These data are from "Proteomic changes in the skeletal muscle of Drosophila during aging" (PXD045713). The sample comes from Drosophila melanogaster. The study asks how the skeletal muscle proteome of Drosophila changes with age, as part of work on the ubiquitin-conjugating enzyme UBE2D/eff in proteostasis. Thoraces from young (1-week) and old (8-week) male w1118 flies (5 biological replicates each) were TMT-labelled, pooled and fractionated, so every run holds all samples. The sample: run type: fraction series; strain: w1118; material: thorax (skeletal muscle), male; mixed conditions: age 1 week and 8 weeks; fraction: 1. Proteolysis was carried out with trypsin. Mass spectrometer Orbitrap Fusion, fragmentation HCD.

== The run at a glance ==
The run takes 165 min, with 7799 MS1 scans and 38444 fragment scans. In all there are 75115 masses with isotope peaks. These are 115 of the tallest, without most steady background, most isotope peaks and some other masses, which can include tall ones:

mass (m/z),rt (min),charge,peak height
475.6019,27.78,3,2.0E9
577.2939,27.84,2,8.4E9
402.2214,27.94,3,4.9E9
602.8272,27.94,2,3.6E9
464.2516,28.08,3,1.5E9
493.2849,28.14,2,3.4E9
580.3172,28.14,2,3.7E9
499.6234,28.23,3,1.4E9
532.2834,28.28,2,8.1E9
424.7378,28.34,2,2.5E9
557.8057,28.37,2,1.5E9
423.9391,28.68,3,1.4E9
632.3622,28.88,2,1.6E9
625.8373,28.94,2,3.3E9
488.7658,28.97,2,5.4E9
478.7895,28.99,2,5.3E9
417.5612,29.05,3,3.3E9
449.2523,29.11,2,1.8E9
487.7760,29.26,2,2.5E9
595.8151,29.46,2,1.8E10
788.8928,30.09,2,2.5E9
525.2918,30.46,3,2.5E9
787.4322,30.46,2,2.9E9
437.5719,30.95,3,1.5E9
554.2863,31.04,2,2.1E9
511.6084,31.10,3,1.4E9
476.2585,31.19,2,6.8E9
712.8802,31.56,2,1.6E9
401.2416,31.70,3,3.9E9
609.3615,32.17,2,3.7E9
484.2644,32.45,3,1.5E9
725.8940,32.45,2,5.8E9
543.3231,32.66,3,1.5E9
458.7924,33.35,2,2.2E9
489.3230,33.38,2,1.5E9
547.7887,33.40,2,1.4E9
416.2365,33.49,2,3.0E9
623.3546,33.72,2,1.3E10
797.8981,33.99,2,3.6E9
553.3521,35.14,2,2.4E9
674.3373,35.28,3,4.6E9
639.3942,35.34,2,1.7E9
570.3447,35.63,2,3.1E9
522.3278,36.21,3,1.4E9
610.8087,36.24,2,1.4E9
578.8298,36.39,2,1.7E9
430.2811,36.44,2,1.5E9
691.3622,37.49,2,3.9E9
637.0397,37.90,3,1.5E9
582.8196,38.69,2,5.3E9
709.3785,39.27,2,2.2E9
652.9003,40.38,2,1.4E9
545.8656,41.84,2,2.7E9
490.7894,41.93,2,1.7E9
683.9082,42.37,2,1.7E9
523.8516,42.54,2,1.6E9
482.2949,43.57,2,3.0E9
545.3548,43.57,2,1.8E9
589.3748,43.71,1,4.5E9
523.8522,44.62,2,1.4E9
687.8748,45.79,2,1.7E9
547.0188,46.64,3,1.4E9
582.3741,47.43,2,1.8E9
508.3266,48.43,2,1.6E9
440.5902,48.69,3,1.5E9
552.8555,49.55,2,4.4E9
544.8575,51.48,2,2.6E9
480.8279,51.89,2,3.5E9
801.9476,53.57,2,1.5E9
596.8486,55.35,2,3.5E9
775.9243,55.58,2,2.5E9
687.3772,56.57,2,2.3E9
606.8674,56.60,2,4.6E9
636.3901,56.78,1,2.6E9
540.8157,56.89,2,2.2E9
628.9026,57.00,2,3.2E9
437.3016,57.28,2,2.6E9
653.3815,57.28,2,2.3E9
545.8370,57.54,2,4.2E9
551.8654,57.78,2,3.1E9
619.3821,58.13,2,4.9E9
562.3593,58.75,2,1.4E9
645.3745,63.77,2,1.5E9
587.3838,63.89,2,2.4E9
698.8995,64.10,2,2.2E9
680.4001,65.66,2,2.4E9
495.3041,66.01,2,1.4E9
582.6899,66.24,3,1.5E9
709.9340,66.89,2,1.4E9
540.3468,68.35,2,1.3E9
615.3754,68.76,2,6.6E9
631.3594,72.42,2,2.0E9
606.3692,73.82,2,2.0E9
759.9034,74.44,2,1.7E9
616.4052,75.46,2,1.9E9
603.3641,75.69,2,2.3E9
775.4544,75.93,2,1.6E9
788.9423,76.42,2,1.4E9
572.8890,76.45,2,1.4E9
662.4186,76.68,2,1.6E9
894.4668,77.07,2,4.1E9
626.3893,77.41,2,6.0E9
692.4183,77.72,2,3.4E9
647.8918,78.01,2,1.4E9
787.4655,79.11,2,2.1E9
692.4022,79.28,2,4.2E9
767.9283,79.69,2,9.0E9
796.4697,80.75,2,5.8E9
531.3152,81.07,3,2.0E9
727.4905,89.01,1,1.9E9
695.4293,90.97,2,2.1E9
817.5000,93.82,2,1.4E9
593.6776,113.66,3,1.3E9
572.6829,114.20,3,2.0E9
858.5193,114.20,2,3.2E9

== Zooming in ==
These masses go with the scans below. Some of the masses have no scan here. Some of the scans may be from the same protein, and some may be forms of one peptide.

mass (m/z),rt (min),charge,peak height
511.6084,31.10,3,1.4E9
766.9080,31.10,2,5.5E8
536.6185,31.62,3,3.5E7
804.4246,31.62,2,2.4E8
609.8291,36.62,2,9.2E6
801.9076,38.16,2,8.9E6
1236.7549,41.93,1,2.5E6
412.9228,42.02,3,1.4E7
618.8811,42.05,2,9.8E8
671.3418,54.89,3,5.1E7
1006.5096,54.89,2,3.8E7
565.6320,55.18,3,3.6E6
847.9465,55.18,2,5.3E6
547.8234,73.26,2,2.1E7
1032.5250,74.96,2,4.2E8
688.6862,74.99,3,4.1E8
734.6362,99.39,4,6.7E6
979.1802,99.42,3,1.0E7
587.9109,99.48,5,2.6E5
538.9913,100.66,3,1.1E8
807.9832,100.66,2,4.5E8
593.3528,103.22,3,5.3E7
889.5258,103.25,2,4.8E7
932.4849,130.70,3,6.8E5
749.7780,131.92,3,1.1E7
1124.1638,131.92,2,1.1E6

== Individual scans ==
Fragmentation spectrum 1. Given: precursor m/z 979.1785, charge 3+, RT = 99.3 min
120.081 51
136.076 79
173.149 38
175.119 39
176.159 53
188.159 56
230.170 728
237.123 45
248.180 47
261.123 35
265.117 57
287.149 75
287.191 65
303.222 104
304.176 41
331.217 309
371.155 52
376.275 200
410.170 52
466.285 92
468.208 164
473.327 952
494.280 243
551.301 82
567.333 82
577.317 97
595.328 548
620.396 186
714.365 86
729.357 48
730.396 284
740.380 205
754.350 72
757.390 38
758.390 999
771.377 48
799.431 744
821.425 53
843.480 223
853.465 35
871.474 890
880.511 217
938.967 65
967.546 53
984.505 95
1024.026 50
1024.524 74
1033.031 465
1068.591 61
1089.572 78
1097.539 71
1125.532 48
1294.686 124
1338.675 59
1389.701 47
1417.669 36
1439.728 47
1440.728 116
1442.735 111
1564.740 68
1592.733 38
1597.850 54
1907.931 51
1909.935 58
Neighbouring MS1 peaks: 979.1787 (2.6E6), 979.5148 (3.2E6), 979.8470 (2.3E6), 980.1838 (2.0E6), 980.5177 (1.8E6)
Annotation: 758.39 = b4, 473.33 = y2, 871.47 = b5, 799.43 = y11^2+, 230.17 = intact tag, 595.33 = b3, 1033.03 = y16^2+, 331.22 = b1, 730.40 = a4, 494.28 = b2, 843.48 = a5, 880.51 = y5, 740.38 = b4-18, 376.28 = y1, 620.40 = y3, 468.21 = internal PPGTD, 1294.69 = y9, 303.22 = a1, 577.32 = b3-18, 984.51 = y15^2+, 466.29 = a2, 567.33 = a3, 136.08 = imm Y, 1089.57 = y17^2+, 1024.52 = y16-17^2+, 1068.59 = y7, 1338.68 = b10, 265.12 = internal YT, 1597.85 = y11, 967.55 = y6, 821.43 = b12^2+, 371.16 = internal PGTD, 120.08 = imm F, 1024.03 = y16-18^2+, 237.12 = internal YT-28, 304.18 = internal FR, 853.47 = b5-18, 261.12 = internal PY
Leading candidate: [+229.1629]-TYTYLPPGTDFRPETSPYFPK[+229.1629]
P(correct): 0.99
Alternatives: none

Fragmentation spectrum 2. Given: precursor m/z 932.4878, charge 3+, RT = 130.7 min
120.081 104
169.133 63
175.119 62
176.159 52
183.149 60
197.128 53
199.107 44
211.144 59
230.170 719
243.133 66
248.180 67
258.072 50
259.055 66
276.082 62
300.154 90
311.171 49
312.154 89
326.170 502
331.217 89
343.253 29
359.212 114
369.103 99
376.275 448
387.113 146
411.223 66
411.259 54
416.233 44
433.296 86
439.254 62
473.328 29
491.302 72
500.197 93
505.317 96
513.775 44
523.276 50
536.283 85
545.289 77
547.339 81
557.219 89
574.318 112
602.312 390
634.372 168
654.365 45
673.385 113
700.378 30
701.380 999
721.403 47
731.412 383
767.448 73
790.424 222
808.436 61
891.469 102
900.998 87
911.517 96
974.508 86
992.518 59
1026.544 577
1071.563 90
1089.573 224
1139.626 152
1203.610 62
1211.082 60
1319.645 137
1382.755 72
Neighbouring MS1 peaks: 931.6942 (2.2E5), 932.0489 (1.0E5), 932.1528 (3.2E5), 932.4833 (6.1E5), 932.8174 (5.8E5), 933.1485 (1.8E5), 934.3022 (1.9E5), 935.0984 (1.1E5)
Annotation: 701.38 = b4, 230.17 = intact tag, 1026.54 = b7, 326.17 = internal PID, 376.28 = y1, 602.31 = b3, 1089.57 = y9-64, 790.42 = y6-18, 634.37 = y4, 1139.63 = b8, 359.21 = b1, 673.39 = a4, 574.32 = a3, 120.08 = imm F, 891.47 = y7-64, 911.52 = b6, 331.22 = a1, 433.30 = y2, 547.34 = y3, 243.13 = internal LE, 169.13 = internal VP-28, 439.25 = internal PIDI, 1203.61 = y10-64, 808.44 = y6, 183.15 = internal PI-28, 992.52 = y8-64, 211.14 = internal PI, 197.13 = internal VP, 721.40 = y5, 199.11 = internal PT, 416.23 = b2
Leading candidate: [+229.1629]-EGWVPIDILEFNPTM[+15.9949]SSSNGK[+229.1629]
P(correct): 0.90
Alternatives: none

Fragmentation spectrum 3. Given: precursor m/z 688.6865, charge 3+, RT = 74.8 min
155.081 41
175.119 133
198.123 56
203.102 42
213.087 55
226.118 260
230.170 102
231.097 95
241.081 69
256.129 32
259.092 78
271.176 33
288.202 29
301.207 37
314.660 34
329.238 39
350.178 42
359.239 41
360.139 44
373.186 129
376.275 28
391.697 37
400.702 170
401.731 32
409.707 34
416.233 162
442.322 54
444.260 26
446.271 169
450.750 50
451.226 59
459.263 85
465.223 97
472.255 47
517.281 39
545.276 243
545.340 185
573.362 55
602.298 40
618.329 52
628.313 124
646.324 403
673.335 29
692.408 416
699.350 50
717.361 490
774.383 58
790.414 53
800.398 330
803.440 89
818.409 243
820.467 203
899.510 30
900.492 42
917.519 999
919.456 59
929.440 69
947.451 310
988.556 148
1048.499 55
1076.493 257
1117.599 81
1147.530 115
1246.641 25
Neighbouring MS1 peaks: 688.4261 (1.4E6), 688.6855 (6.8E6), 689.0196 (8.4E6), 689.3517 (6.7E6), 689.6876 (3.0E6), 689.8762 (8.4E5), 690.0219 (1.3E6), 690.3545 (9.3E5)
Annotation: 917.52 = y8, 717.36 = b5, 692.41 = y6, 646.32 = b4, 800.40 = b6-18, 947.45 = b7, 226.12 = internal PQ, 1076.49 = b8, 818.41 = b6, 545.28 = b3, 820.47 = y7, 545.34 = y5, 446.27 = y4, 416.23 = b2, 988.56 = y9, 175.12 = y1, 373.19 = internal PQF, 628.31 = b4-18, 1147.53 = b9, 230.17 = intact tag, 231.10 = internal ET, 803.44 = y7-17, 459.26 = y8^2+, 1117.60 = y10, 259.09 = internal EE, 929.44 = b7-18, 241.08 = internal EE-18, 919.46 = a7, 198.12 = internal PQ-28, 213.09 = internal ET-18, 1048.50 = a8, 790.41 = a6, 618.33 = a4, 450.75 = y8-17^2+, 699.35 = b5-18, 472.26 = internal PQFV, 360.14 = internal TEE, 203.10 = internal ET-28, 900.49 = y8-17, 359.24 = y3, 517.28 = a3, 301.21 = b1, 271.18 = y2-17, 401.73 = y7-18^2+, 899.51 = y8-18, 288.20 = y2, 1246.64 = y11
Leading candidate: [+229.1629]-ADETATEEAPQFVSALR
P(correct): 0.99
Alternatives: none

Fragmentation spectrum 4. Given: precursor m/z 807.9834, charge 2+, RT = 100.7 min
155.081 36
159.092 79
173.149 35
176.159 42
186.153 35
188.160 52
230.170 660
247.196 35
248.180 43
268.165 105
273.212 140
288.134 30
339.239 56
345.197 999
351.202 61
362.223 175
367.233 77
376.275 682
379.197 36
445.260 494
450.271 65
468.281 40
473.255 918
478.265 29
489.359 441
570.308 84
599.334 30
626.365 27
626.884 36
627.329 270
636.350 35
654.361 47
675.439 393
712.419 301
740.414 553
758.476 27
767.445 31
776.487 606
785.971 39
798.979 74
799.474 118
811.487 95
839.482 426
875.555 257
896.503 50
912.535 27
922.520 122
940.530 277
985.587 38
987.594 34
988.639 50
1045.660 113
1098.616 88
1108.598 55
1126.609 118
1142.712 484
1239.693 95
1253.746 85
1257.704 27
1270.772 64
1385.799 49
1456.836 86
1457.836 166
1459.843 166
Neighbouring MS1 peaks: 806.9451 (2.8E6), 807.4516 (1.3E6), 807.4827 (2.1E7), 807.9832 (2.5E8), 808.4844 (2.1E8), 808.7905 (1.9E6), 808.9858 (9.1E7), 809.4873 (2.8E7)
Annotation: 345.20 = b1, 473.26 = b2, 376.28 = y1, 230.17 = intact tag, 776.49 = y4, 740.41 = b5, 445.26 = a2, 1142.71 = y8, 489.36 = y2, 839.48 = b6, 675.44 = y3, 712.42 = a5, 940.53 = b7, 627.33 = b4, 875.56 = y5, 922.52 = b7-18, 799.47 = p-17^2+, 1126.61 = b8, 1045.66 = y7, 268.17 = internal PGL, 811.49 = a6, 1239.69 = b9, 1098.62 = a8, 1253.75 = y9-17, 570.31 = b3, 159.09 = imm W, 367.23 = internal PGLV, 798.98 = p-18^2+, 1270.77 = y9, 1108.60 = b8-18, 988.64 = y6, 654.36 = internal PGLVTW, 468.28 = internal PGLVT, 626.88 = y9-18^2+, 155.08 = internal PG, 288.13 = internal TW, 599.33 = a4, 912.54 = a7, 758.48 = y4-18
Leading candidate: [+229.1629]-DQPGLVTWLK[+229.1629]
P(correct): 0.99
Alternatives: none

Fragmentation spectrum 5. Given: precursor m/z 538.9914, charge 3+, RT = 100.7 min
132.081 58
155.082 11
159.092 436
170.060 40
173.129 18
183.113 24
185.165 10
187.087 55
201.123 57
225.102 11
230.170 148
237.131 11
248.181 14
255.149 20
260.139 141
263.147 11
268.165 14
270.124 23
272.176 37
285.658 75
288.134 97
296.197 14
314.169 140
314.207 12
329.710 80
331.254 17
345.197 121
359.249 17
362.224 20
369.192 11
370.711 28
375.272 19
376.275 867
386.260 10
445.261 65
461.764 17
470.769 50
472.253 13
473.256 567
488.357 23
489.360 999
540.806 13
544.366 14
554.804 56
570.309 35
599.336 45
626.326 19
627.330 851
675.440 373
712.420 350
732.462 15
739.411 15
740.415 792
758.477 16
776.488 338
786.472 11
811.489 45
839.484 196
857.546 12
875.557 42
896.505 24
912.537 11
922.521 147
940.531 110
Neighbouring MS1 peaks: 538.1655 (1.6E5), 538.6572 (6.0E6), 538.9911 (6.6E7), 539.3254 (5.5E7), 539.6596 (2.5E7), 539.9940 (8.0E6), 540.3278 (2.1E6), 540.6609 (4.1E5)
The same neutral mass as scan 4, in a different charge state and at about the same time. Shared peaks include scan 4's b5, b6, b7, y1, y2, y3, y4 and y5.
Annotation: 489.36 = y2, 376.28 = y1, 627.33 = b4, 740.42 = b5, 473.26 = b2, 159.09 = imm W, 675.44 = y3, 712.42 = a5, 776.49 = y4, 839.48 = b6, 230.17 = intact tag, 922.52 = b7-18, 260.14 = internal TW-28, 345.20 = b1, 940.53 = b7, 288.13 = internal TW, 329.71 = y3-17^2+, 445.26 = a2, 201.12 = internal VT, 599.34 = a4, 811.49 = a6, 875.56 = y5, 570.31 = b3, 183.11 = internal VT-18, 270.12 = internal TW-18, 173.13 = internal VT-28, 359.25 = y1-17, 758.48 = y4-18, 268.17 = internal PGL, 296.20 = internal LVT-18, 314.21 = internal LVT, 857.55 = y5-18, 912.54 = a7, 155.08 = internal PG
Leading candidate: [+229.1629]-DQPGLVTWLK[+229.1629]
P(correct): 0.99
Alternatives: none

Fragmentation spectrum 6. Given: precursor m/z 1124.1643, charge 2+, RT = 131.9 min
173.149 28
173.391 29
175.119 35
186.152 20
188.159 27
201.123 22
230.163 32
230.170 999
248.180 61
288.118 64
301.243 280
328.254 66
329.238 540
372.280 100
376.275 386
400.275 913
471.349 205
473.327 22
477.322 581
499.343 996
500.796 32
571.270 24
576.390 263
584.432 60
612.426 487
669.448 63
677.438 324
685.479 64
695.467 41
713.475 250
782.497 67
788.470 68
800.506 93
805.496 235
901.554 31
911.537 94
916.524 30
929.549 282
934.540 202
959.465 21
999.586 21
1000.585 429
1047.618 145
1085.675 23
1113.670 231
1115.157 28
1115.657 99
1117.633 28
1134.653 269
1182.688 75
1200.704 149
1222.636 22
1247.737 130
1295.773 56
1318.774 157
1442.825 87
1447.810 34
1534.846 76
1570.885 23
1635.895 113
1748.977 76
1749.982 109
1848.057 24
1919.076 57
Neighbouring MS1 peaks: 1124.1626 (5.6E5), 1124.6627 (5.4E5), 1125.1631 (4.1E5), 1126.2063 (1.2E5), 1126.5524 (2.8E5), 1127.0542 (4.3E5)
Annotation: 230.17 = intact tag, 499.34 = b3, 400.28 = b2, 477.32 = y2, 329.24 = b1, 612.43 = b4, 1000.59 = b8, 376.28 = y1, 677.44 = y4, 929.55 = b7, 301.24 = a1, 1134.65 = y8, 576.39 = y3, 713.48 = b5, 805.50 = y5, 1113.67 = b9, 471.35 = a3, 934.54 = y6, 1318.77 = y10, 1200.70 = b10, 1047.62 = y7, 1247.74 = y9, 1635.90 = y13, 1749.98 = y14 isotope, 372.28 = a2, 1115.66 = p-17^2+, 911.54 = b7-18, 800.51 = b6, 1442.83 = b12, 1534.85 = y12, 1748.98 = y14, 1182.69 = b10-18, 788.47 = y5-17, 782.50 = b6-18, 288.12 = internal SEA, 685.48 = a5, 584.43 = a4, 1919.08 = y16, 1295.77 = b11-18, 695.47 = b5-18, 1447.81 = y11, 901.55 = a7, 916.52 = y6-18, 1115.16 = p-18^2+, 1117.63 = y8-17, 1848.06 = y15, 1570.89 = b13, 1085.68 = a9, 201.12 = internal LS
Leading candidate: [+229.1629]-VAVLTSEALSLEQTVTK[+229.1629]
P(correct): 0.99
Alternatives: none

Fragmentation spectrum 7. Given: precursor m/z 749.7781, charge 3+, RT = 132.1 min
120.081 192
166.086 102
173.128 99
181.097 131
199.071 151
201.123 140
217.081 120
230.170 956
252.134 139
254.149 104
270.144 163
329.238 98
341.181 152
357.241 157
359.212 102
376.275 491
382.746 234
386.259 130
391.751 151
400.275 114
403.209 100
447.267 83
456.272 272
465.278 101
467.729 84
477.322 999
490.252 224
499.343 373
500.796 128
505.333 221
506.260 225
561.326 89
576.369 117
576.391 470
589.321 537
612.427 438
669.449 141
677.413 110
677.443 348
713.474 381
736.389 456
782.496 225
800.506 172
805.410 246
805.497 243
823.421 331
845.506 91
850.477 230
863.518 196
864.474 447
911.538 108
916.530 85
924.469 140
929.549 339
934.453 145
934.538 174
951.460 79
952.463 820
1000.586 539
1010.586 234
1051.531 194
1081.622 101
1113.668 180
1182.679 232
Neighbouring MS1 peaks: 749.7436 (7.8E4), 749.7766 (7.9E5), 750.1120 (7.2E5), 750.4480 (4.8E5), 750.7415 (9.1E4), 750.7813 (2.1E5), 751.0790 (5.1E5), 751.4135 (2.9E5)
The same neutral mass as scan 6, in a different charge state and at about the same time. The peaks in common include scan 6's b8, b9, y1, y2, y3, y4, y5 and y6.
Annotation: 477.32 = y2, 230.17 = intact tag, 1000.59 = b8, 376.28 = y1, 576.39 = y3, 612.43 = b4, 713.47 = b5, 499.34 = b3, 677.44 = y4, 929.55 = b7, 805.50 = y5, 782.50 = b6-18, 1113.67 = b9, 934.54 = y6, 800.51 = b6, 400.28 = b2, 911.54 = b7-18, 329.24 = b1, 916.53 = y6-18
Leading candidate: [+229.1629]-VAVLTSEALSLEQTVTK[+229.1629]
P(correct): 0.99
Alternatives: none

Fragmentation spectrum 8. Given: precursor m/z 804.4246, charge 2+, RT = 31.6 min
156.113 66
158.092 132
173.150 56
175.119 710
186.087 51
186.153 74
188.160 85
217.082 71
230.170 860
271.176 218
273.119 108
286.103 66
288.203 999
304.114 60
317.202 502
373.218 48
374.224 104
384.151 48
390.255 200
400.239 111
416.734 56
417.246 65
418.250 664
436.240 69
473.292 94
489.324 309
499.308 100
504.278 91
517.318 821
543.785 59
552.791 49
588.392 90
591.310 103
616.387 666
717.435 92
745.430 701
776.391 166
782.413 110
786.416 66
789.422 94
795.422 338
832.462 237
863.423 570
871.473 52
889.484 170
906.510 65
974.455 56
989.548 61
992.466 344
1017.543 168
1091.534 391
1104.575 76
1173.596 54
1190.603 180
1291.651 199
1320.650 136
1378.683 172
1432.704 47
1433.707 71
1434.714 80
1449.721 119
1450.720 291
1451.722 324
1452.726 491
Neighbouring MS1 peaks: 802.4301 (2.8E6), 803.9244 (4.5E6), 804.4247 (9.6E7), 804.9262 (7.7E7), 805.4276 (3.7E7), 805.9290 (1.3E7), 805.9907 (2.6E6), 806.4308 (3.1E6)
Annotation: 288.20 = y2, 230.17 = intact tag, 517.32 = b3, 175.12 = y1, 745.43 = b5, 616.39 = b4, 418.25 = b2, 863.42 = y8, 317.20 = b1, 1091.53 = y10, 992.47 = y9, 795.42 = p-18^2+, 489.32 = a3, 832.46 = b6, 271.18 = y2-17, 390.26 = a2, 1291.65 = y12, 1190.60 = y11, 889.48 = b7, 1017.54 = b8, 776.39 = y7, 1320.65 = b11, 158.09 = y1-17, 400.24 = b2-18, 273.12 = internal SGQ, 591.31 = y5, 499.31 = b3-18, 717.44 = a5, 504.28 = y4, 588.39 = a4, 1104.58 = b9, 217.08 = internal ES, 286.10 = internal SSE-18, 417.25 = y3, 989.55 = a8, 304.11 = internal SSE, 974.46 = y9-18, 1173.60 = b10-18, 871.47 = b7-18, 186.09 = internal GQ
Leading candidate: [+229.1629]-STVVESGQSSEIR
P(correct): 0.99
Alternatives: none

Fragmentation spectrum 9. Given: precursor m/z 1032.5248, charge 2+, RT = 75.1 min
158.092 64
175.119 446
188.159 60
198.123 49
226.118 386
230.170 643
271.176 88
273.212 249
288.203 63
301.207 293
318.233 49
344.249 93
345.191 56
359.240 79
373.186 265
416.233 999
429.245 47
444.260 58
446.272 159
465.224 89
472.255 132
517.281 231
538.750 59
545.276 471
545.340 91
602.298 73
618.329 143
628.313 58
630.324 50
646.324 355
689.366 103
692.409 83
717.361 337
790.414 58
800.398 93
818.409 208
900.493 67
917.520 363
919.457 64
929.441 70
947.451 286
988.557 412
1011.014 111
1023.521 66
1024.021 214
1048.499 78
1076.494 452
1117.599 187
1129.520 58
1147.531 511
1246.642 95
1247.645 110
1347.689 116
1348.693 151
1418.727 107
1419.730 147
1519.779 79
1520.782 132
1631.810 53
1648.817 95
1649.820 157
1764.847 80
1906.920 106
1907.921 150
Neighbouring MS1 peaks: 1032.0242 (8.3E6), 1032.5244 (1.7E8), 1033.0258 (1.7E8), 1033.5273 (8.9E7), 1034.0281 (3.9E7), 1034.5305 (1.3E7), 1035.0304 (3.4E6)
The same neutral mass as scan 3, at another charge and at about the same time. Recurring here: that scan's y3, y4, y5, y6, y8, y9, y10 and y11.
Annotation: 416.23 = b2, 230.17 = intact tag, 1147.53 = b9, 545.28 = b3, 1076.49 = b8, 175.12 = y1, 988.56 = y9, 226.12 = internal PQ, 917.52 = y8, 646.32 = b4, 717.36 = b5, 301.21 = b1, 947.45 = b7, 373.19 = internal PQF, 273.21 = a1, 517.28 = a3, 1024.02 = p-17^2+, 818.41 = b6, 1117.60 = y10, 446.27 = y4, 1649.82 = y15 isotope, 1348.69 = y12 isotope, 1419.73 = y13 isotope, 618.33 = a4, 472.26 = internal PQFV, 1520.78 = y14 isotope, 1347.69 = y12, 1247.65 = y11 isotope, 1418.73 = y13, 689.37 = a5, 1648.82 = y15, 1246.64 = y11, 800.40 = b6-18, 545.34 = y5, 271.18 = y2-17, 692.41 = y6, 359.24 = y3, 1519.78 = y14, 1048.50 = a8, 929.44 = b7-18, 900.49 = y8-17, 1023.52 = p-18^2+, 158.09 = y1-17, 919.46 = a7, 288.20 = y2, 1129.52 = b9-18, 790.41 = a6, 628.31 = b4-18, 630.32 = internal PQFVSA, 198.12 = internal PQ-28, 429.25 = y4-17
Leading candidate: [+229.1629]-ADETATEEAPQFVSALR
P(correct): 0.99
Alternatives: none

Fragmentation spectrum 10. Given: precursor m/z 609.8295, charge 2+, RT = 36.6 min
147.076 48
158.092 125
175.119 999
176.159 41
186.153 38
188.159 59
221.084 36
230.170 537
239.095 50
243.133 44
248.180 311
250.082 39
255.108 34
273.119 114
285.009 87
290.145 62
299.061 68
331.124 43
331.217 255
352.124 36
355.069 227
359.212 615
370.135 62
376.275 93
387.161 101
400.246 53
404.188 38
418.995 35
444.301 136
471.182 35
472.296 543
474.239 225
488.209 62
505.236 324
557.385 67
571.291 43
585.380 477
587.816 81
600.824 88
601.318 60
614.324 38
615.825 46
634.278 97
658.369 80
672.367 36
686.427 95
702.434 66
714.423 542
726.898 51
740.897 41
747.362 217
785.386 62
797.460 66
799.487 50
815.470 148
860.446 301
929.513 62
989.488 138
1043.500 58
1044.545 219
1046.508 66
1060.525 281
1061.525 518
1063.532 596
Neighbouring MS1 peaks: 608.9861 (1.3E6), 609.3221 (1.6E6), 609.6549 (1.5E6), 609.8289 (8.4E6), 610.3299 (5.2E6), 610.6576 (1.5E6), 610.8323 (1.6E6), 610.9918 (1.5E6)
Annotation: 175.12 = y1, 359.21 = b1, 472.30 = b2, 714.42 = b4, 230.17 = intact tag, 585.38 = b3, 505.24 = y4, 860.45 = y7, 331.22 = a1, 1044.55 = b7, 747.36 = y6, 815.47 = b5, 444.30 = a2, 158.09 = y1-17, 273.12 = y2-17, 387.16 = y3-17, 634.28 = y5, 686.43 = a4, 600.82 = p-18^2+, 557.39 = a3, 797.46 = b5-18, 929.51 = b6, 290.15 = y2, 488.21 = y4-17, 601.32 = p-17^2+, 243.13 = internal LE, 331.12 = internal TND, 404.19 = y3
Leading candidate: [+229.1629]-EILETNDR
P(correct): 0.99
Alternatives: none

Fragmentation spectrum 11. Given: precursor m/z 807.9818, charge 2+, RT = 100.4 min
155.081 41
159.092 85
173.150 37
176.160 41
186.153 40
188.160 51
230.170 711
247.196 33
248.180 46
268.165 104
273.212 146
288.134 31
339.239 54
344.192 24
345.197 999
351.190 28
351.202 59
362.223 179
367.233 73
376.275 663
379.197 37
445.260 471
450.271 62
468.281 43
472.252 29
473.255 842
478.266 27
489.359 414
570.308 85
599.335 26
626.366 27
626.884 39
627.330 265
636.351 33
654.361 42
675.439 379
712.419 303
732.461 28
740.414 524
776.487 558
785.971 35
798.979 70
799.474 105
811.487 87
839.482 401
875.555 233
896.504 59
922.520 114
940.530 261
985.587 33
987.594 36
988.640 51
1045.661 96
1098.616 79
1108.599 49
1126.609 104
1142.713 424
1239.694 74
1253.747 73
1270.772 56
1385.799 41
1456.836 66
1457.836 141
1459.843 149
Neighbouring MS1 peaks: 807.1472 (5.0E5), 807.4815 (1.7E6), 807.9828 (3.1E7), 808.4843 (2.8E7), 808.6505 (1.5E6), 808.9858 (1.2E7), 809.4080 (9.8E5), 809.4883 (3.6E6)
Same precursor as scan 4 and at about the same time. The peaks in common include that scan's y2, y3, y4, y5, y6, y7, y8 and y9.
Annotation: 345.20 = b1, 473.26 = b2, 230.17 = intact tag, 376.28 = y1, 776.49 = y4, 740.41 = b5, 445.26 = a2, 1142.71 = y8, 489.36 = y2, 839.48 = b6, 675.44 = y3, 712.42 = a5, 627.33 = b4, 940.53 = b7, 875.56 = y5, 922.52 = b7-18, 799.47 = p-17^2+, 268.17 = internal PGL, 1126.61 = b8, 1045.66 = y7, 811.49 = a6, 570.31 = b3, 159.09 = imm W, 1098.62 = a8, 1239.69 = b9, 367.23 = internal PGLV, 1253.75 = y9-17, 798.98 = p-18^2+, 1270.77 = y9, 988.64 = y6, 1108.60 = b8-18, 468.28 = internal PGLVT, 654.36 = internal PGLVTW, 155.08 = internal PG, 626.88 = y9-18^2+, 288.13 = internal TW, 599.34 = a4
Leading candidate: [+229.1629]-DQPGLVTWLK[+229.1629]
P(correct): 0.99
Alternatives: none

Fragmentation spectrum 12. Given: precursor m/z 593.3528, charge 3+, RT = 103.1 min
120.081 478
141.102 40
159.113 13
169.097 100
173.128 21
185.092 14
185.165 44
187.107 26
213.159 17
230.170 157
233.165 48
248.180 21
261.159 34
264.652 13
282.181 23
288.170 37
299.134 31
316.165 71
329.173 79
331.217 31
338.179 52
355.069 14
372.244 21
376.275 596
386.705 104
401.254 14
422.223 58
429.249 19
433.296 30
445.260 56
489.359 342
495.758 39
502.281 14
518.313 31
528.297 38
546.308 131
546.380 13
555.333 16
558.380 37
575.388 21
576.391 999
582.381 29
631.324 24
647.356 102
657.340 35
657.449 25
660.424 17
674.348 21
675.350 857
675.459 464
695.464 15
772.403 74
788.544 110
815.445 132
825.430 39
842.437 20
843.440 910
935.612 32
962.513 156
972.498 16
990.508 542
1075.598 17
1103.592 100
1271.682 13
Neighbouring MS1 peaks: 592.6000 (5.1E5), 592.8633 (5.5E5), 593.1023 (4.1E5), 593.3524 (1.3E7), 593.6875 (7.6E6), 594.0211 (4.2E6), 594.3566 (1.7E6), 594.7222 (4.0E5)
Annotation: 576.39 = y3, 843.44 = b6, 675.35 = b4, 376.28 = y1, 990.51 = b7, 120.08 = imm F, 675.46 = y4, 489.36 = y2, 230.17 = intact tag, 962.51 = a7, 815.45 = a6, 546.31 = b3, 788.54 = y5, 647.36 = a4, 169.10 = internal PA, 1103.59 = b8, 772.40 = b5, 316.17 = internal PAF, 445.26 = b2, 233.17 = internal FL-28, 185.17 = internal LV-28, 141.10 = internal PA-28, 825.43 = b6-18, 528.30 = b3-18, 558.38 = y3-18, 657.34 = b4-18, 261.16 = internal FL, 935.61 = y6, 518.31 = a3, 331.22 = b1, 187.11 = internal VS, 657.45 = y4-18, 429.25 = internal PAFL, 213.16 = internal LV, 1075.60 = a8, 972.50 = b7-18, 159.11 = internal VS-28, 1271.68 = b10-18
Leading candidate: [+229.1629]-TNTEPAFLVSLK[+229.1629]
P(correct): 0.99
Alternatives: none

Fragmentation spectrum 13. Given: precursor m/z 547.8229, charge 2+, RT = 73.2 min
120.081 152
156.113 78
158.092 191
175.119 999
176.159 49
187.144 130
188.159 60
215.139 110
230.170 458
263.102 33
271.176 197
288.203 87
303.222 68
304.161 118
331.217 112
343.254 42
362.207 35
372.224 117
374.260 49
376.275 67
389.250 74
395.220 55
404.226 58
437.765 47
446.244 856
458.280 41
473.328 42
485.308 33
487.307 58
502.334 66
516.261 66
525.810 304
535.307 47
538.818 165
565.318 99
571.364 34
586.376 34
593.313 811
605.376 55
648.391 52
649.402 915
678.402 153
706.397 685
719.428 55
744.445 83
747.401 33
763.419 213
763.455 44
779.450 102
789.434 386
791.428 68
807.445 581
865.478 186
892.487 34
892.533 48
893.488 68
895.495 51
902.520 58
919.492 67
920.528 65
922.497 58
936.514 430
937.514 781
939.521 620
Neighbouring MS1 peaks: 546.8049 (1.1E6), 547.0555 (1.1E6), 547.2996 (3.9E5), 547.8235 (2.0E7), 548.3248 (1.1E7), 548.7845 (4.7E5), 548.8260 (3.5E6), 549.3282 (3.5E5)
Annotation: 175.12 = y1, 649.40 = y5, 446.24 = b2, 593.31 = b3, 706.40 = b4, 807.45 = b5, 230.17 = intact tag, 789.43 = b5-18, 271.18 = y2-17, 158.09 = y1-17, 538.82 = p-18^2+, 678.40 = a4, 120.08 = imm F, 187.14 = internal LT-28, 372.22 = y3-17, 331.22 = b1, 215.14 = internal LT, 779.45 = a5, 565.32 = a3, 288.20 = y2, 389.25 = y3, 303.22 = a1, 502.33 = y4, 920.53 = b6, 902.52 = b6-18, 892.53 = a6, 362.21 = internal FLT, 747.40 = y6-17, 263.10 = internal DF, 485.31 = y4-17
Leading candidate: [+229.1629]-TDFLTLR
P(correct): 0.99
Alternatives: none

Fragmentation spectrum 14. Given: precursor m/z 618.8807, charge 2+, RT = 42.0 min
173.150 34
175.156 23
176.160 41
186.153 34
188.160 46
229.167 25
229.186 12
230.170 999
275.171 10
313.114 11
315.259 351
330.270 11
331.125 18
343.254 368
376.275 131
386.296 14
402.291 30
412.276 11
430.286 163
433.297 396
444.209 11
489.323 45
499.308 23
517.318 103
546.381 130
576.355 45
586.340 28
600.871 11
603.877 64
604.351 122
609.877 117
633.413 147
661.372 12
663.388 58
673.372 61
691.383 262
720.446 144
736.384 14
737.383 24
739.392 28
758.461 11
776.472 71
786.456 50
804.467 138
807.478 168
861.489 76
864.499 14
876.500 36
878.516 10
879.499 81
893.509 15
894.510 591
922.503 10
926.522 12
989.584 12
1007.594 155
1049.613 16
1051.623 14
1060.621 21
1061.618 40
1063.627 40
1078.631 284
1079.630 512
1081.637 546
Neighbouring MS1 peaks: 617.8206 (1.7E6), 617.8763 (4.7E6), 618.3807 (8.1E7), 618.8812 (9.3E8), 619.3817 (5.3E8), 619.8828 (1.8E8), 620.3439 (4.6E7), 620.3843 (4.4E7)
Annotation: 230.17 = intact tag, 894.51 = y7, 433.30 = y2, 343.25 = b1, 315.26 = a1, 691.38 = b5, 807.48 = y6, 430.29 = b2, 633.41 = y4, 720.45 = y5, 804.47 = b6, 376.28 = y1, 546.38 = y3, 604.35 = b4, 609.88 = p-18^2+, 517.32 = b3, 861.49 = b7, 776.47 = a6, 673.37 = b5-18, 663.39 = a5, 786.46 = b6-18, 576.36 = a4, 489.32 = a3, 876.50 = y7-18, 402.29 = a2, 586.34 = b4-18, 499.31 = b3-18, 412.28 = b2-18
Leading candidate: [+229.1629]-ISSSSIGK[+229.1629]
P(correct): 0.99
Alternatives: none

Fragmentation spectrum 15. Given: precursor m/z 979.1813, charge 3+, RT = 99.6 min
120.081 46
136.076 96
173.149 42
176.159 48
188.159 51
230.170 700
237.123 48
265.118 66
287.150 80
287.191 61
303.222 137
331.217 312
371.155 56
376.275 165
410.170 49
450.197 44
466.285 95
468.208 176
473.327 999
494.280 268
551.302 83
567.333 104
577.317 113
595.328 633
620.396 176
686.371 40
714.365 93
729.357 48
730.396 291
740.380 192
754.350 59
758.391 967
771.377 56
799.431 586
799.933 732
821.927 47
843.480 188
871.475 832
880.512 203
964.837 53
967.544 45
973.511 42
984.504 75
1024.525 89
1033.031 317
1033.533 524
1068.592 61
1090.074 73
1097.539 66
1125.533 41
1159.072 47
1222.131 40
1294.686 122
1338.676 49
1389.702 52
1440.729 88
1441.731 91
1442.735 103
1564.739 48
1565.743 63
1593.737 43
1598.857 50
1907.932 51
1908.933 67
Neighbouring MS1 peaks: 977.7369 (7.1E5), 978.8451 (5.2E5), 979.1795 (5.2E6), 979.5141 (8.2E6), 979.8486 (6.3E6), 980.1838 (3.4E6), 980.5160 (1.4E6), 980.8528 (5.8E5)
Same precursor as scan 1 and at about the same time. Recurring here: that scan's y3, y5, y6, y7, y9, y11^2+, y15^2+ and y16^2+.
Annotation: 473.33 = y2, 758.39 = b4, 871.48 = b5, 799.93 = y11^2+ isotope, 230.17 = intact tag, 595.33 = b3, 799.43 = y11^2+, 1033.53 = y16^2+ isotope, 1033.03 = y16^2+, 331.22 = b1, 730.40 = a4, 494.28 = b2, 880.51 = y5, 740.38 = b4-18, 843.48 = a5, 468.21 = internal PPGTD, 620.40 = y3, 376.28 = y1, 303.22 = a1, 1294.69 = y9, 577.32 = b3-18, 567.33 = a3, 136.08 = imm Y, 466.29 = a2, 1024.53 = y16-17^2+, 984.50 = y15^2+, 265.12 = internal YT, 1068.59 = y7, 371.16 = internal PGTD, 1338.68 = b10, 237.12 = internal YT-28, 120.08 = imm F, 967.54 = y6, 973.51 = p-17^3+
Leading candidate: [+229.1629]-TYTYLPPGTDFRPETSPYFPK[+229.1629]
P(correct): 0.99
Alternatives: none

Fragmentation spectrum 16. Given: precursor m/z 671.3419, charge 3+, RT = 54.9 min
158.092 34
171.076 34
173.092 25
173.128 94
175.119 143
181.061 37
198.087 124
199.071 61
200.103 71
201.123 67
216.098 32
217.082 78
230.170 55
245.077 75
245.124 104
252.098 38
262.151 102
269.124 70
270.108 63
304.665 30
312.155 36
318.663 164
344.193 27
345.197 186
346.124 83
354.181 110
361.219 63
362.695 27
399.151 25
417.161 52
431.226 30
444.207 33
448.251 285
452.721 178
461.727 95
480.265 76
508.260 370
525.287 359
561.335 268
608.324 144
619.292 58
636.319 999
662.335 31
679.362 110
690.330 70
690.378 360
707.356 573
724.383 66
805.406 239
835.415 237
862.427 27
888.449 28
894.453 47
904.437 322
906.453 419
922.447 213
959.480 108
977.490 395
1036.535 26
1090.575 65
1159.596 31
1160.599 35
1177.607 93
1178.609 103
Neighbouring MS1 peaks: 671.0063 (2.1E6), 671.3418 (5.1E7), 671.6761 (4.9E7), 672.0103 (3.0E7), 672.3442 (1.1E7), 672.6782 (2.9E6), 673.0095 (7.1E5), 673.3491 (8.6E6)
Annotation: 636.32 = b3, 707.36 = b4, 906.45 = y8, 977.49 = y9, 508.26 = b2, 690.38 = y6, 904.44 = b6-18, 448.25 = y4, 561.34 = y5, 805.41 = y7, 835.42 = b5, 922.45 = b6, 345.20 = b1, 608.32 = a3, 175.12 = y1, 198.09 = internal QS-18, 679.36 = a4, 959.48 = y9-18, 245.12 = y2-17, 1178.61 = y11 isotope, 262.15 = y2, 173.13 = internal SL-28, 1177.61 = y11, 346.12 = internal TDE, 217.08 = internal TD, 480.27 = a2, 245.08 = internal DE, 200.10 = internal QA, 690.33 = b4-17, 201.12 = internal SL, 1090.58 = y10, 361.22 = y3, 199.07 = internal TD-18, 619.29 = b3-17, 230.17 = intact tag, 417.16 = internal ATDE, 894.45 = a6, 1160.60 = y11-18 isotope, 158.09 = y1-17, 216.10 = internal QS, 1159.60 = y11-18, 431.23 = y4-17, 888.45 = y8-18, 344.19 = y3-17, 173.09 = internal AT
Leading candidate: [+229.1629]-DYQAQSLATDEISVSR
P(correct): 0.99
Alternatives: none

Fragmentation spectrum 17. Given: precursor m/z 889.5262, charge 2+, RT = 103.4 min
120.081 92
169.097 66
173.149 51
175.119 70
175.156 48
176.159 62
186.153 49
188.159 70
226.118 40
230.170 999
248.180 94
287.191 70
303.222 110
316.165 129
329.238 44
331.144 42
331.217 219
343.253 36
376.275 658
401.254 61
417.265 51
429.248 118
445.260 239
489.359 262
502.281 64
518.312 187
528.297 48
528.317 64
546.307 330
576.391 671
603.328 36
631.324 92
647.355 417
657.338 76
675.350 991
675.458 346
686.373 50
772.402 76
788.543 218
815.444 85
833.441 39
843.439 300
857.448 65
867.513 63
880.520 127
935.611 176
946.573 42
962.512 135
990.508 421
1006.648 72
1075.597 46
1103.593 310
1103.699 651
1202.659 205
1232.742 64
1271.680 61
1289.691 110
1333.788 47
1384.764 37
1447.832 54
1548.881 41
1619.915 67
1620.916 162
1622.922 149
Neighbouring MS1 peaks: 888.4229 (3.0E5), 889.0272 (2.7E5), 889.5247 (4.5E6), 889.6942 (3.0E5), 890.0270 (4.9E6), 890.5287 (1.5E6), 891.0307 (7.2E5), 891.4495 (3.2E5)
Same neutral mass as scan 12, in a different charge state and at about the same time. Recurring here: scan 12's b7, b8, y1, y2, y3, y4, y5 and y6.
Annotation: 230.17 = intact tag, 675.35 = b4, 576.39 = y3, 376.28 = y1, 1103.70 = y8, 990.51 = b7, 647.36 = a4, 675.46 = y4, 546.31 = b3, 1103.59 = b8, 843.44 = b6, 489.36 = y2, 445.26 = b2, 331.22 = b1, 788.54 = y5, 1202.66 = b9, 518.31 = a3, 935.61 = y6, 962.51 = a7, 316.17 = internal PAF, 880.52 = p-18^2+, 429.25 = internal PAFL, 303.22 = a1, 1289.69 = b10, 120.08 = imm F, 815.44 = a6, 657.34 = b4-18, 772.40 = b5, 1006.65 = y7, 169.10 = internal PA, 528.32 = internal PAFLV, 1232.74 = y9, 1271.68 = b10-18, 1447.83 = y11, 417.27 = a2, 528.30 = b3-18, 1333.79 = y10, 1075.60 = a8, 1384.76 = b11-18
Leading candidate: [+229.1629]-TNTEPAFLVSLK[+229.1629]
P(correct): 0.99
Alternatives: none

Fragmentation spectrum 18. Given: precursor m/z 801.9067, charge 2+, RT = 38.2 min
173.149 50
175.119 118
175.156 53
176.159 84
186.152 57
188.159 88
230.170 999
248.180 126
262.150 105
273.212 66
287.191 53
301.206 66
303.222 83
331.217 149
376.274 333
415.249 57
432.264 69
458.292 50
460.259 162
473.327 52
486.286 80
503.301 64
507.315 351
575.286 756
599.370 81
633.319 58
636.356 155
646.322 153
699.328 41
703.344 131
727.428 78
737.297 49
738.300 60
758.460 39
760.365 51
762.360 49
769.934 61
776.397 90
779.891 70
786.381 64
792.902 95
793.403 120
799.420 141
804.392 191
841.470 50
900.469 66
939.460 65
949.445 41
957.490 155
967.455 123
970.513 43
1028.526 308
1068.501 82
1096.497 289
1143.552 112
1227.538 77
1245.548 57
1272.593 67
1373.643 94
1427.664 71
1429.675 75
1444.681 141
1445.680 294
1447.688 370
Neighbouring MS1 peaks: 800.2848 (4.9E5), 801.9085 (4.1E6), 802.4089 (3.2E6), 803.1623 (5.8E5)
Annotation: 230.17 = intact tag, 575.29 = b3, 507.32 = y2, 376.27 = y1, 1028.53 = y7, 1096.50 = b8, 804.39 = b6, 460.26 = b2, 636.36 = y3, 957.49 = y6, 646.32 = b4, 331.22 = b1, 799.42 = y4, 703.34 = b5, 967.46 = b7, 793.40 = p-18^2+ isotope, 1143.55 = y8, 792.90 = p-18^2+, 776.40 = a6, 303.22 = a1, 1068.50 = a8, 1227.54 = b9, 432.26 = a2, 1272.59 = y9, 900.47 = y5, 939.46 = a7, 786.38 = b6-18, 949.45 = b7-18
Leading candidate: [+229.1629]-TEDAGTYEMK[+229.1629]
P(correct): 0.99
Alternatives: none

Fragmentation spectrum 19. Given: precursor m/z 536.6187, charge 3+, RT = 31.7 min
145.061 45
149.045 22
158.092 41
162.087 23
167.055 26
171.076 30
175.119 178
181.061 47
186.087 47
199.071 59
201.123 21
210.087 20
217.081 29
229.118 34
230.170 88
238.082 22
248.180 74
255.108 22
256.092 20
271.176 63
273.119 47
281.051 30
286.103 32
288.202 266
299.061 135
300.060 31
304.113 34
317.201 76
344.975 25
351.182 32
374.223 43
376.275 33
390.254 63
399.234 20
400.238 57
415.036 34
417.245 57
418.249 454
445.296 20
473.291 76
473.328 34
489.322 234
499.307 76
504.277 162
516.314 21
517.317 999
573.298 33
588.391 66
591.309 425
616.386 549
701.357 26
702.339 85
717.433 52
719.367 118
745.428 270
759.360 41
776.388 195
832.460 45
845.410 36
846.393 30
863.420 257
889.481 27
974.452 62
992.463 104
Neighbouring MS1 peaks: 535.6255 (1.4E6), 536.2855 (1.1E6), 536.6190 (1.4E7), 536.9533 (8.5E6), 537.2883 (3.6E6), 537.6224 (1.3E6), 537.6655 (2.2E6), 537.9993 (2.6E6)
The same neutral mass as scan 8, at another charge and at about the same time. Shared peaks include that scan's y1, y2, y3, y4, y5, y7, y8 and y9.
Annotation: 517.32 = b3, 616.39 = b4, 418.25 = b2, 591.31 = y5, 745.43 = b5, 288.20 = y2, 863.42 = y8, 489.32 = a3, 776.39 = y7, 175.12 = y1, 504.28 = y4, 719.37 = y6, 992.46 = y9, 230.17 = intact tag, 702.34 = y6-17, 317.20 = b1, 499.31 = b3-18, 588.39 = a4, 271.18 = y2-17, 390.25 = a2, 974.45 = y9-18, 199.07 = internal ES-18, 417.25 = y3, 400.24 = b2-18, 717.43 = a5, 186.09 = internal GQ, 273.12 = internal SGQ, 145.06 = internal SG, 832.46 = b6, 759.36 = y7-17, 158.09 = y1-17, 845.41 = y8-18, 304.11 = internal SSE, 229.12 = internal VE, 573.30 = y5-18, 286.10 = internal SSE-18, 351.18 = y6-18^2+, 846.39 = y8-17, 217.08 = internal ES, 889.48 = b7, 701.36 = y6-18, 255.11 = internal SGQ-18, 201.12 = internal TV, 399.23 = y3-18
Leading candidate: [+229.1629]-STVVESGQSSEIR
P(correct): 0.99
Alternatives: none

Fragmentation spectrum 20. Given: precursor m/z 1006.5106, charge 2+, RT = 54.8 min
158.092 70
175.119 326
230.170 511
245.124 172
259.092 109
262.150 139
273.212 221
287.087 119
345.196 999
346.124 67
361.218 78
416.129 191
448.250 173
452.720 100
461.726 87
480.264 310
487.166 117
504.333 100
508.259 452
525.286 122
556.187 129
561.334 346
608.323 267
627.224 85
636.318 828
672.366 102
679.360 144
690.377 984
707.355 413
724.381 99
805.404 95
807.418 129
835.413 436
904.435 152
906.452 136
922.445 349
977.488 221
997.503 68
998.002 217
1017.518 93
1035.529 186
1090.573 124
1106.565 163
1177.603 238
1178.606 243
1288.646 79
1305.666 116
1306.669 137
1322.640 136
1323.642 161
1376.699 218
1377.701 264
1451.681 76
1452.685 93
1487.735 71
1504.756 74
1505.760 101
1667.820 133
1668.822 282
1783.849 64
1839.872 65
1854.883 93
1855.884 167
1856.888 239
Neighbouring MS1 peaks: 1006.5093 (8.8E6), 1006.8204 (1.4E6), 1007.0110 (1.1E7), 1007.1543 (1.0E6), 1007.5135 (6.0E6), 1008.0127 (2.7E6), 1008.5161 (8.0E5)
Same neutral mass as scan 16, at another charge and at about the same time. Recurring here: that scan's y4, y5, y6, y7, y8, y9, y10 and y11.
Annotation: 345.20 = b1, 690.38 = y6, 636.32 = b3, 230.17 = intact tag, 508.26 = b2, 835.41 = b5, 707.36 = b4, 922.45 = b6, 561.33 = y5, 175.12 = y1, 480.26 = a2, 608.32 = a3, 1377.70 = y13 isotope, 1178.61 = y11 isotope, 1177.60 = y11, 977.49 = y9, 1376.70 = y13, 998.00 = p-17^2+, 1035.53 = b7, 448.25 = y4, 245.12 = y2-17, 1106.57 = b8, 1323.64 = b10 isotope, 904.44 = b6-18, 679.36 = a4, 262.15 = y2, 1306.67 = y12 isotope, 906.45 = y8, 1322.64 = b10, 1667.82 = y15, 807.42 = a5, 1090.57 = y10, 1305.67 = y12, 672.37 = y6-18, 1505.76 = y14 isotope, 805.40 = y7, 1452.69 = b11 isotope, 1017.52 = b7-18, 1288.65 = y12-17, 361.22 = y3, 1451.68 = b11, 1504.76 = y14, 1487.74 = y14-17, 158.09 = y1-17, 997.50 = p-18^2+, 346.12 = internal TDE
Leading candidate: [+229.1629]-DYQAQSLATDEISVSR
P(correct): 0.99
Alternatives: none

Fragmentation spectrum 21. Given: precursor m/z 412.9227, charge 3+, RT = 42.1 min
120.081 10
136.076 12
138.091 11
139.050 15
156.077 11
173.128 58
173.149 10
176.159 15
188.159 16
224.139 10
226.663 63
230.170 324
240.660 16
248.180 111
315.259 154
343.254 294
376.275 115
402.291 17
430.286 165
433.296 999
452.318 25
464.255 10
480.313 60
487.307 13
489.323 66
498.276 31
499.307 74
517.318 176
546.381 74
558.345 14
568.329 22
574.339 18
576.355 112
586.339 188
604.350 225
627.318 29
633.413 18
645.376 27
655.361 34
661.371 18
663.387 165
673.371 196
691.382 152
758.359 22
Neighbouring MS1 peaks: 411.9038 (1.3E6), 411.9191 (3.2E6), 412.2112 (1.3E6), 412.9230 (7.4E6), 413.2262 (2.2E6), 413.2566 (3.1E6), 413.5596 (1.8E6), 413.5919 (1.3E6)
Same neutral mass as scan 14, in a different charge state and at about the same time. The peaks in common include that scan's b2, b3, b4, b5, y1, y2, y3 and y4.
Annotation: 433.30 = y2, 230.17 = intact tag, 343.25 = b1, 604.35 = b4, 673.37 = b5-18, 586.34 = b4-18, 517.32 = b3, 430.29 = b2, 663.39 = a5, 315.26 = a1, 691.38 = b5, 376.28 = y1, 576.36 = a4, 546.38 = y3, 499.31 = b3-18, 489.32 = a3, 633.41 = y4, 402.29 = a2
Leading candidate: [+229.1629]-ISSSSIGK[+229.1629]
P(correct): 0.99
Alternatives: none

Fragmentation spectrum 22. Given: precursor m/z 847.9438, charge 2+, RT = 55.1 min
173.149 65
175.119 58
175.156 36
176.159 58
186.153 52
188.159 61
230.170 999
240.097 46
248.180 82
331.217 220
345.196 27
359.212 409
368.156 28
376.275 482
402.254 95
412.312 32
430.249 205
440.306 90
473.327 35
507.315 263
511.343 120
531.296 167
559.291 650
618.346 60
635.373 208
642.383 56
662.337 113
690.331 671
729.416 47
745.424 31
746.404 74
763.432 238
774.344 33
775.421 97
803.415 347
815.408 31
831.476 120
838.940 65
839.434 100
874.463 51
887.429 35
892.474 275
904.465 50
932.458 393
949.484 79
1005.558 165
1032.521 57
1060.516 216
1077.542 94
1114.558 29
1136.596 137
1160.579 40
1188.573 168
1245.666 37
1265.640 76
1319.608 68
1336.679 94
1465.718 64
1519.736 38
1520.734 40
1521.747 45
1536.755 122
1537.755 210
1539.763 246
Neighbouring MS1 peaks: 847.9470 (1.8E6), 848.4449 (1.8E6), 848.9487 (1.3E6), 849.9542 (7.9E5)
Annotation: 230.17 = intact tag, 690.33 = b4, 559.29 = b3, 376.28 = y1, 359.21 = b1, 932.46 = b6, 803.42 = b5, 892.47 = y5, 507.32 = y2, 763.43 = y4, 331.22 = a1, 1060.52 = b7, 635.37 = y3, 430.25 = b2, 1188.57 = b8, 531.30 = a3, 1005.56 = y6, 1136.60 = y7, 662.34 = a4, 839.43 = p-17^2+, 775.42 = a5, 402.25 = a2, 1336.68 = y9, 1265.64 = y8, 746.40 = y4-17, 1319.61 = b9, 838.94 = p-18^2+, 618.35 = y3-17, 1032.52 = a7, 874.46 = y5-18, 904.47 = a6, 1160.58 = a8, 745.42 = y4-18
Leading candidate: [+229.1629]-EAEMIEQQMK[+229.1629]
P(correct): 0.99
Alternatives: none

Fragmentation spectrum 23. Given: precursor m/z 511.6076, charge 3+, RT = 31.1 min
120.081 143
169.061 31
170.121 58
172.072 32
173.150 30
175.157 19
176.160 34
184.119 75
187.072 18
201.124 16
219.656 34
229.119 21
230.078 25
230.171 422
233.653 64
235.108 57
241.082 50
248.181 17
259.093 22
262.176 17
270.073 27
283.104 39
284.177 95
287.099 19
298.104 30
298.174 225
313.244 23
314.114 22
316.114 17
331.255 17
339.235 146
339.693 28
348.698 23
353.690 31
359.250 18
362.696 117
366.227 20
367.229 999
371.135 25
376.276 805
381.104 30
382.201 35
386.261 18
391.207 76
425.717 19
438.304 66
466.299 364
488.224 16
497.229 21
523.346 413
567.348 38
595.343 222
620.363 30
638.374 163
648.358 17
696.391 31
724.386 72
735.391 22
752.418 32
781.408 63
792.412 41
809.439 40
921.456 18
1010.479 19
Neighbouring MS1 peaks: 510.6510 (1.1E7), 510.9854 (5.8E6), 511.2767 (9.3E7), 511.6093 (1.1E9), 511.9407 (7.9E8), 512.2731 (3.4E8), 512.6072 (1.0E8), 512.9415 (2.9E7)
Annotation: 367.23 = b1, 376.28 = y1, 230.17 = intact tag, 523.35 = y2, 466.30 = b2, 298.17 = b3^2+, 595.34 = b3, 638.37 = y3, 339.24 = a1, 120.08 = imm F, 362.70 = b4^2+, 391.21 = b5^2+, 184.12 = b1^2+, 724.39 = b4, 438.30 = a2, 233.65 = b2^2+, 781.41 = b5, 241.08 = internal EE-18, 792.41 = y5-17, 809.44 = y5, 567.35 = a3, 382.20 = b5-18^2+, 752.42 = y4, 172.07 = internal GN, 353.69 = b4-18^2+, 696.39 = a4, 169.06 = internal EG-18, 298.10 = internal EEG-18, 620.36 = y3-18, 230.08 = internal ND, 735.39 = y4-17, 259.09 = internal EE, 497.23 = b7-17^2+, 229.12 = internal VE, 1010.48 = b7, 287.10 = internal GND, 187.07 = internal EG, 359.25 = y1-17, 921.46 = y6-17, 316.11 = internal EEG, 262.18 = y2^2+, 201.12 = internal VE-28
Leading candidate: [+229.1629]-HVEEGNDFK[+229.1629]
P(correct): 0.99
Alternatives: none

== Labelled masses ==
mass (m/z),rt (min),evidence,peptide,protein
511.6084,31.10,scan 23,[+229.1629]-HVEEGNDFK[+229.1629],Obsc
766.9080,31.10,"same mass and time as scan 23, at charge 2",[+229.1629]-HVEEGNDFK[+229.1629],Obsc
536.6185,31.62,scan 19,[+229.1629]-STVVESGQSSEIR,Obsc
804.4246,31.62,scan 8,[+229.1629]-STVVESGQSSEIR,Obsc
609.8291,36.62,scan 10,[+229.1629]-EILETNDR,Obsc
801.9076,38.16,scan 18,[+229.1629]-TEDAGTYEMK[+229.1629],Obsc
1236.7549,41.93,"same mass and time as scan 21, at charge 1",[+229.1629]-ISSSSIGK[+229.1629],Obsc
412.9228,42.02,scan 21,[+229.1629]-ISSSSIGK[+229.1629],Obsc
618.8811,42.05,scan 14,[+229.1629]-ISSSSIGK[+229.1629],Obsc
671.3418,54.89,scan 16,[+229.1629]-DYQAQSLATDEISVSR,Obsc
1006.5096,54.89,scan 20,[+229.1629]-DYQAQSLATDEISVSR,Obsc
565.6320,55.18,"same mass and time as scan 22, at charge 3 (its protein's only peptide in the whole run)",[+229.1629]-EAEMIEQQMK[+229.1629],Psi (rests on one peptide)
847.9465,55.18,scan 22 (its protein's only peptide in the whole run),[+229.1629]-EAEMIEQQMK[+229.1629],Psi (rests on one peptide)
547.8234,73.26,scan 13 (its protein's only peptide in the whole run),[+229.1629]-TDFLTLR,papi (rests on one peptide)
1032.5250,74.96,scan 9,[+229.1629]-ADETATEEAPQFVSALR,Obsc
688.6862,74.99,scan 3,[+229.1629]-ADETATEEAPQFVSALR,Obsc
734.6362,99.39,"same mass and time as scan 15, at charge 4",[+229.1629]-TYTYLPPGTDFRPETSPYFPK[+229.1629],Obsc
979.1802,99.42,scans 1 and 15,[+229.1629]-TYTYLPPGTDFRPETSPYFPK[+229.1629],Obsc
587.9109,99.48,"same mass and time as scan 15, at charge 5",[+229.1629]-TYTYLPPGTDFRPETSPYFPK[+229.1629],Obsc
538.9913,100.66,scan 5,[+229.1629]-DQPGLVTWLK[+229.1629],Obsc
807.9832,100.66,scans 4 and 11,[+229.1629]-DQPGLVTWLK[+229.1629],Obsc
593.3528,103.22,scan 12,[+229.1629]-TNTEPAFLVSLK[+229.1629],Obsc
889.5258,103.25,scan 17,[+229.1629]-TNTEPAFLVSLK[+229.1629],Obsc
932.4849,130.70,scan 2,[+229.1629]-EGWVPIDILEFNPTM[+15.9949]SSSNGK[+229.1629],Obsc
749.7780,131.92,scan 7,[+229.1629]-VAVLTSEALSLEQTVTK[+229.1629],Obsc
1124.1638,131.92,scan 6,[+229.1629]-VAVLTSEALSLEQTVTK[+229.1629],Obsc

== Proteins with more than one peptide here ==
- Scans 1, 2, 3, 4, 5, 6, 7, 8, 9, 10, 11, 12, 14, 15, 16, 17, 18, 19, 20, 21 and 23: 12 peptides of Protein Obscurin (Obsc, A8DYP0). These scans cover residues 13-28, 58-78, 611-623, 1042-1051, 1119-1130, 1162-1169, 1454-1461, 1649-1657, 1761-1770, 1784-1800, 2510-2526 and 2936-2956 of its 4218 residues.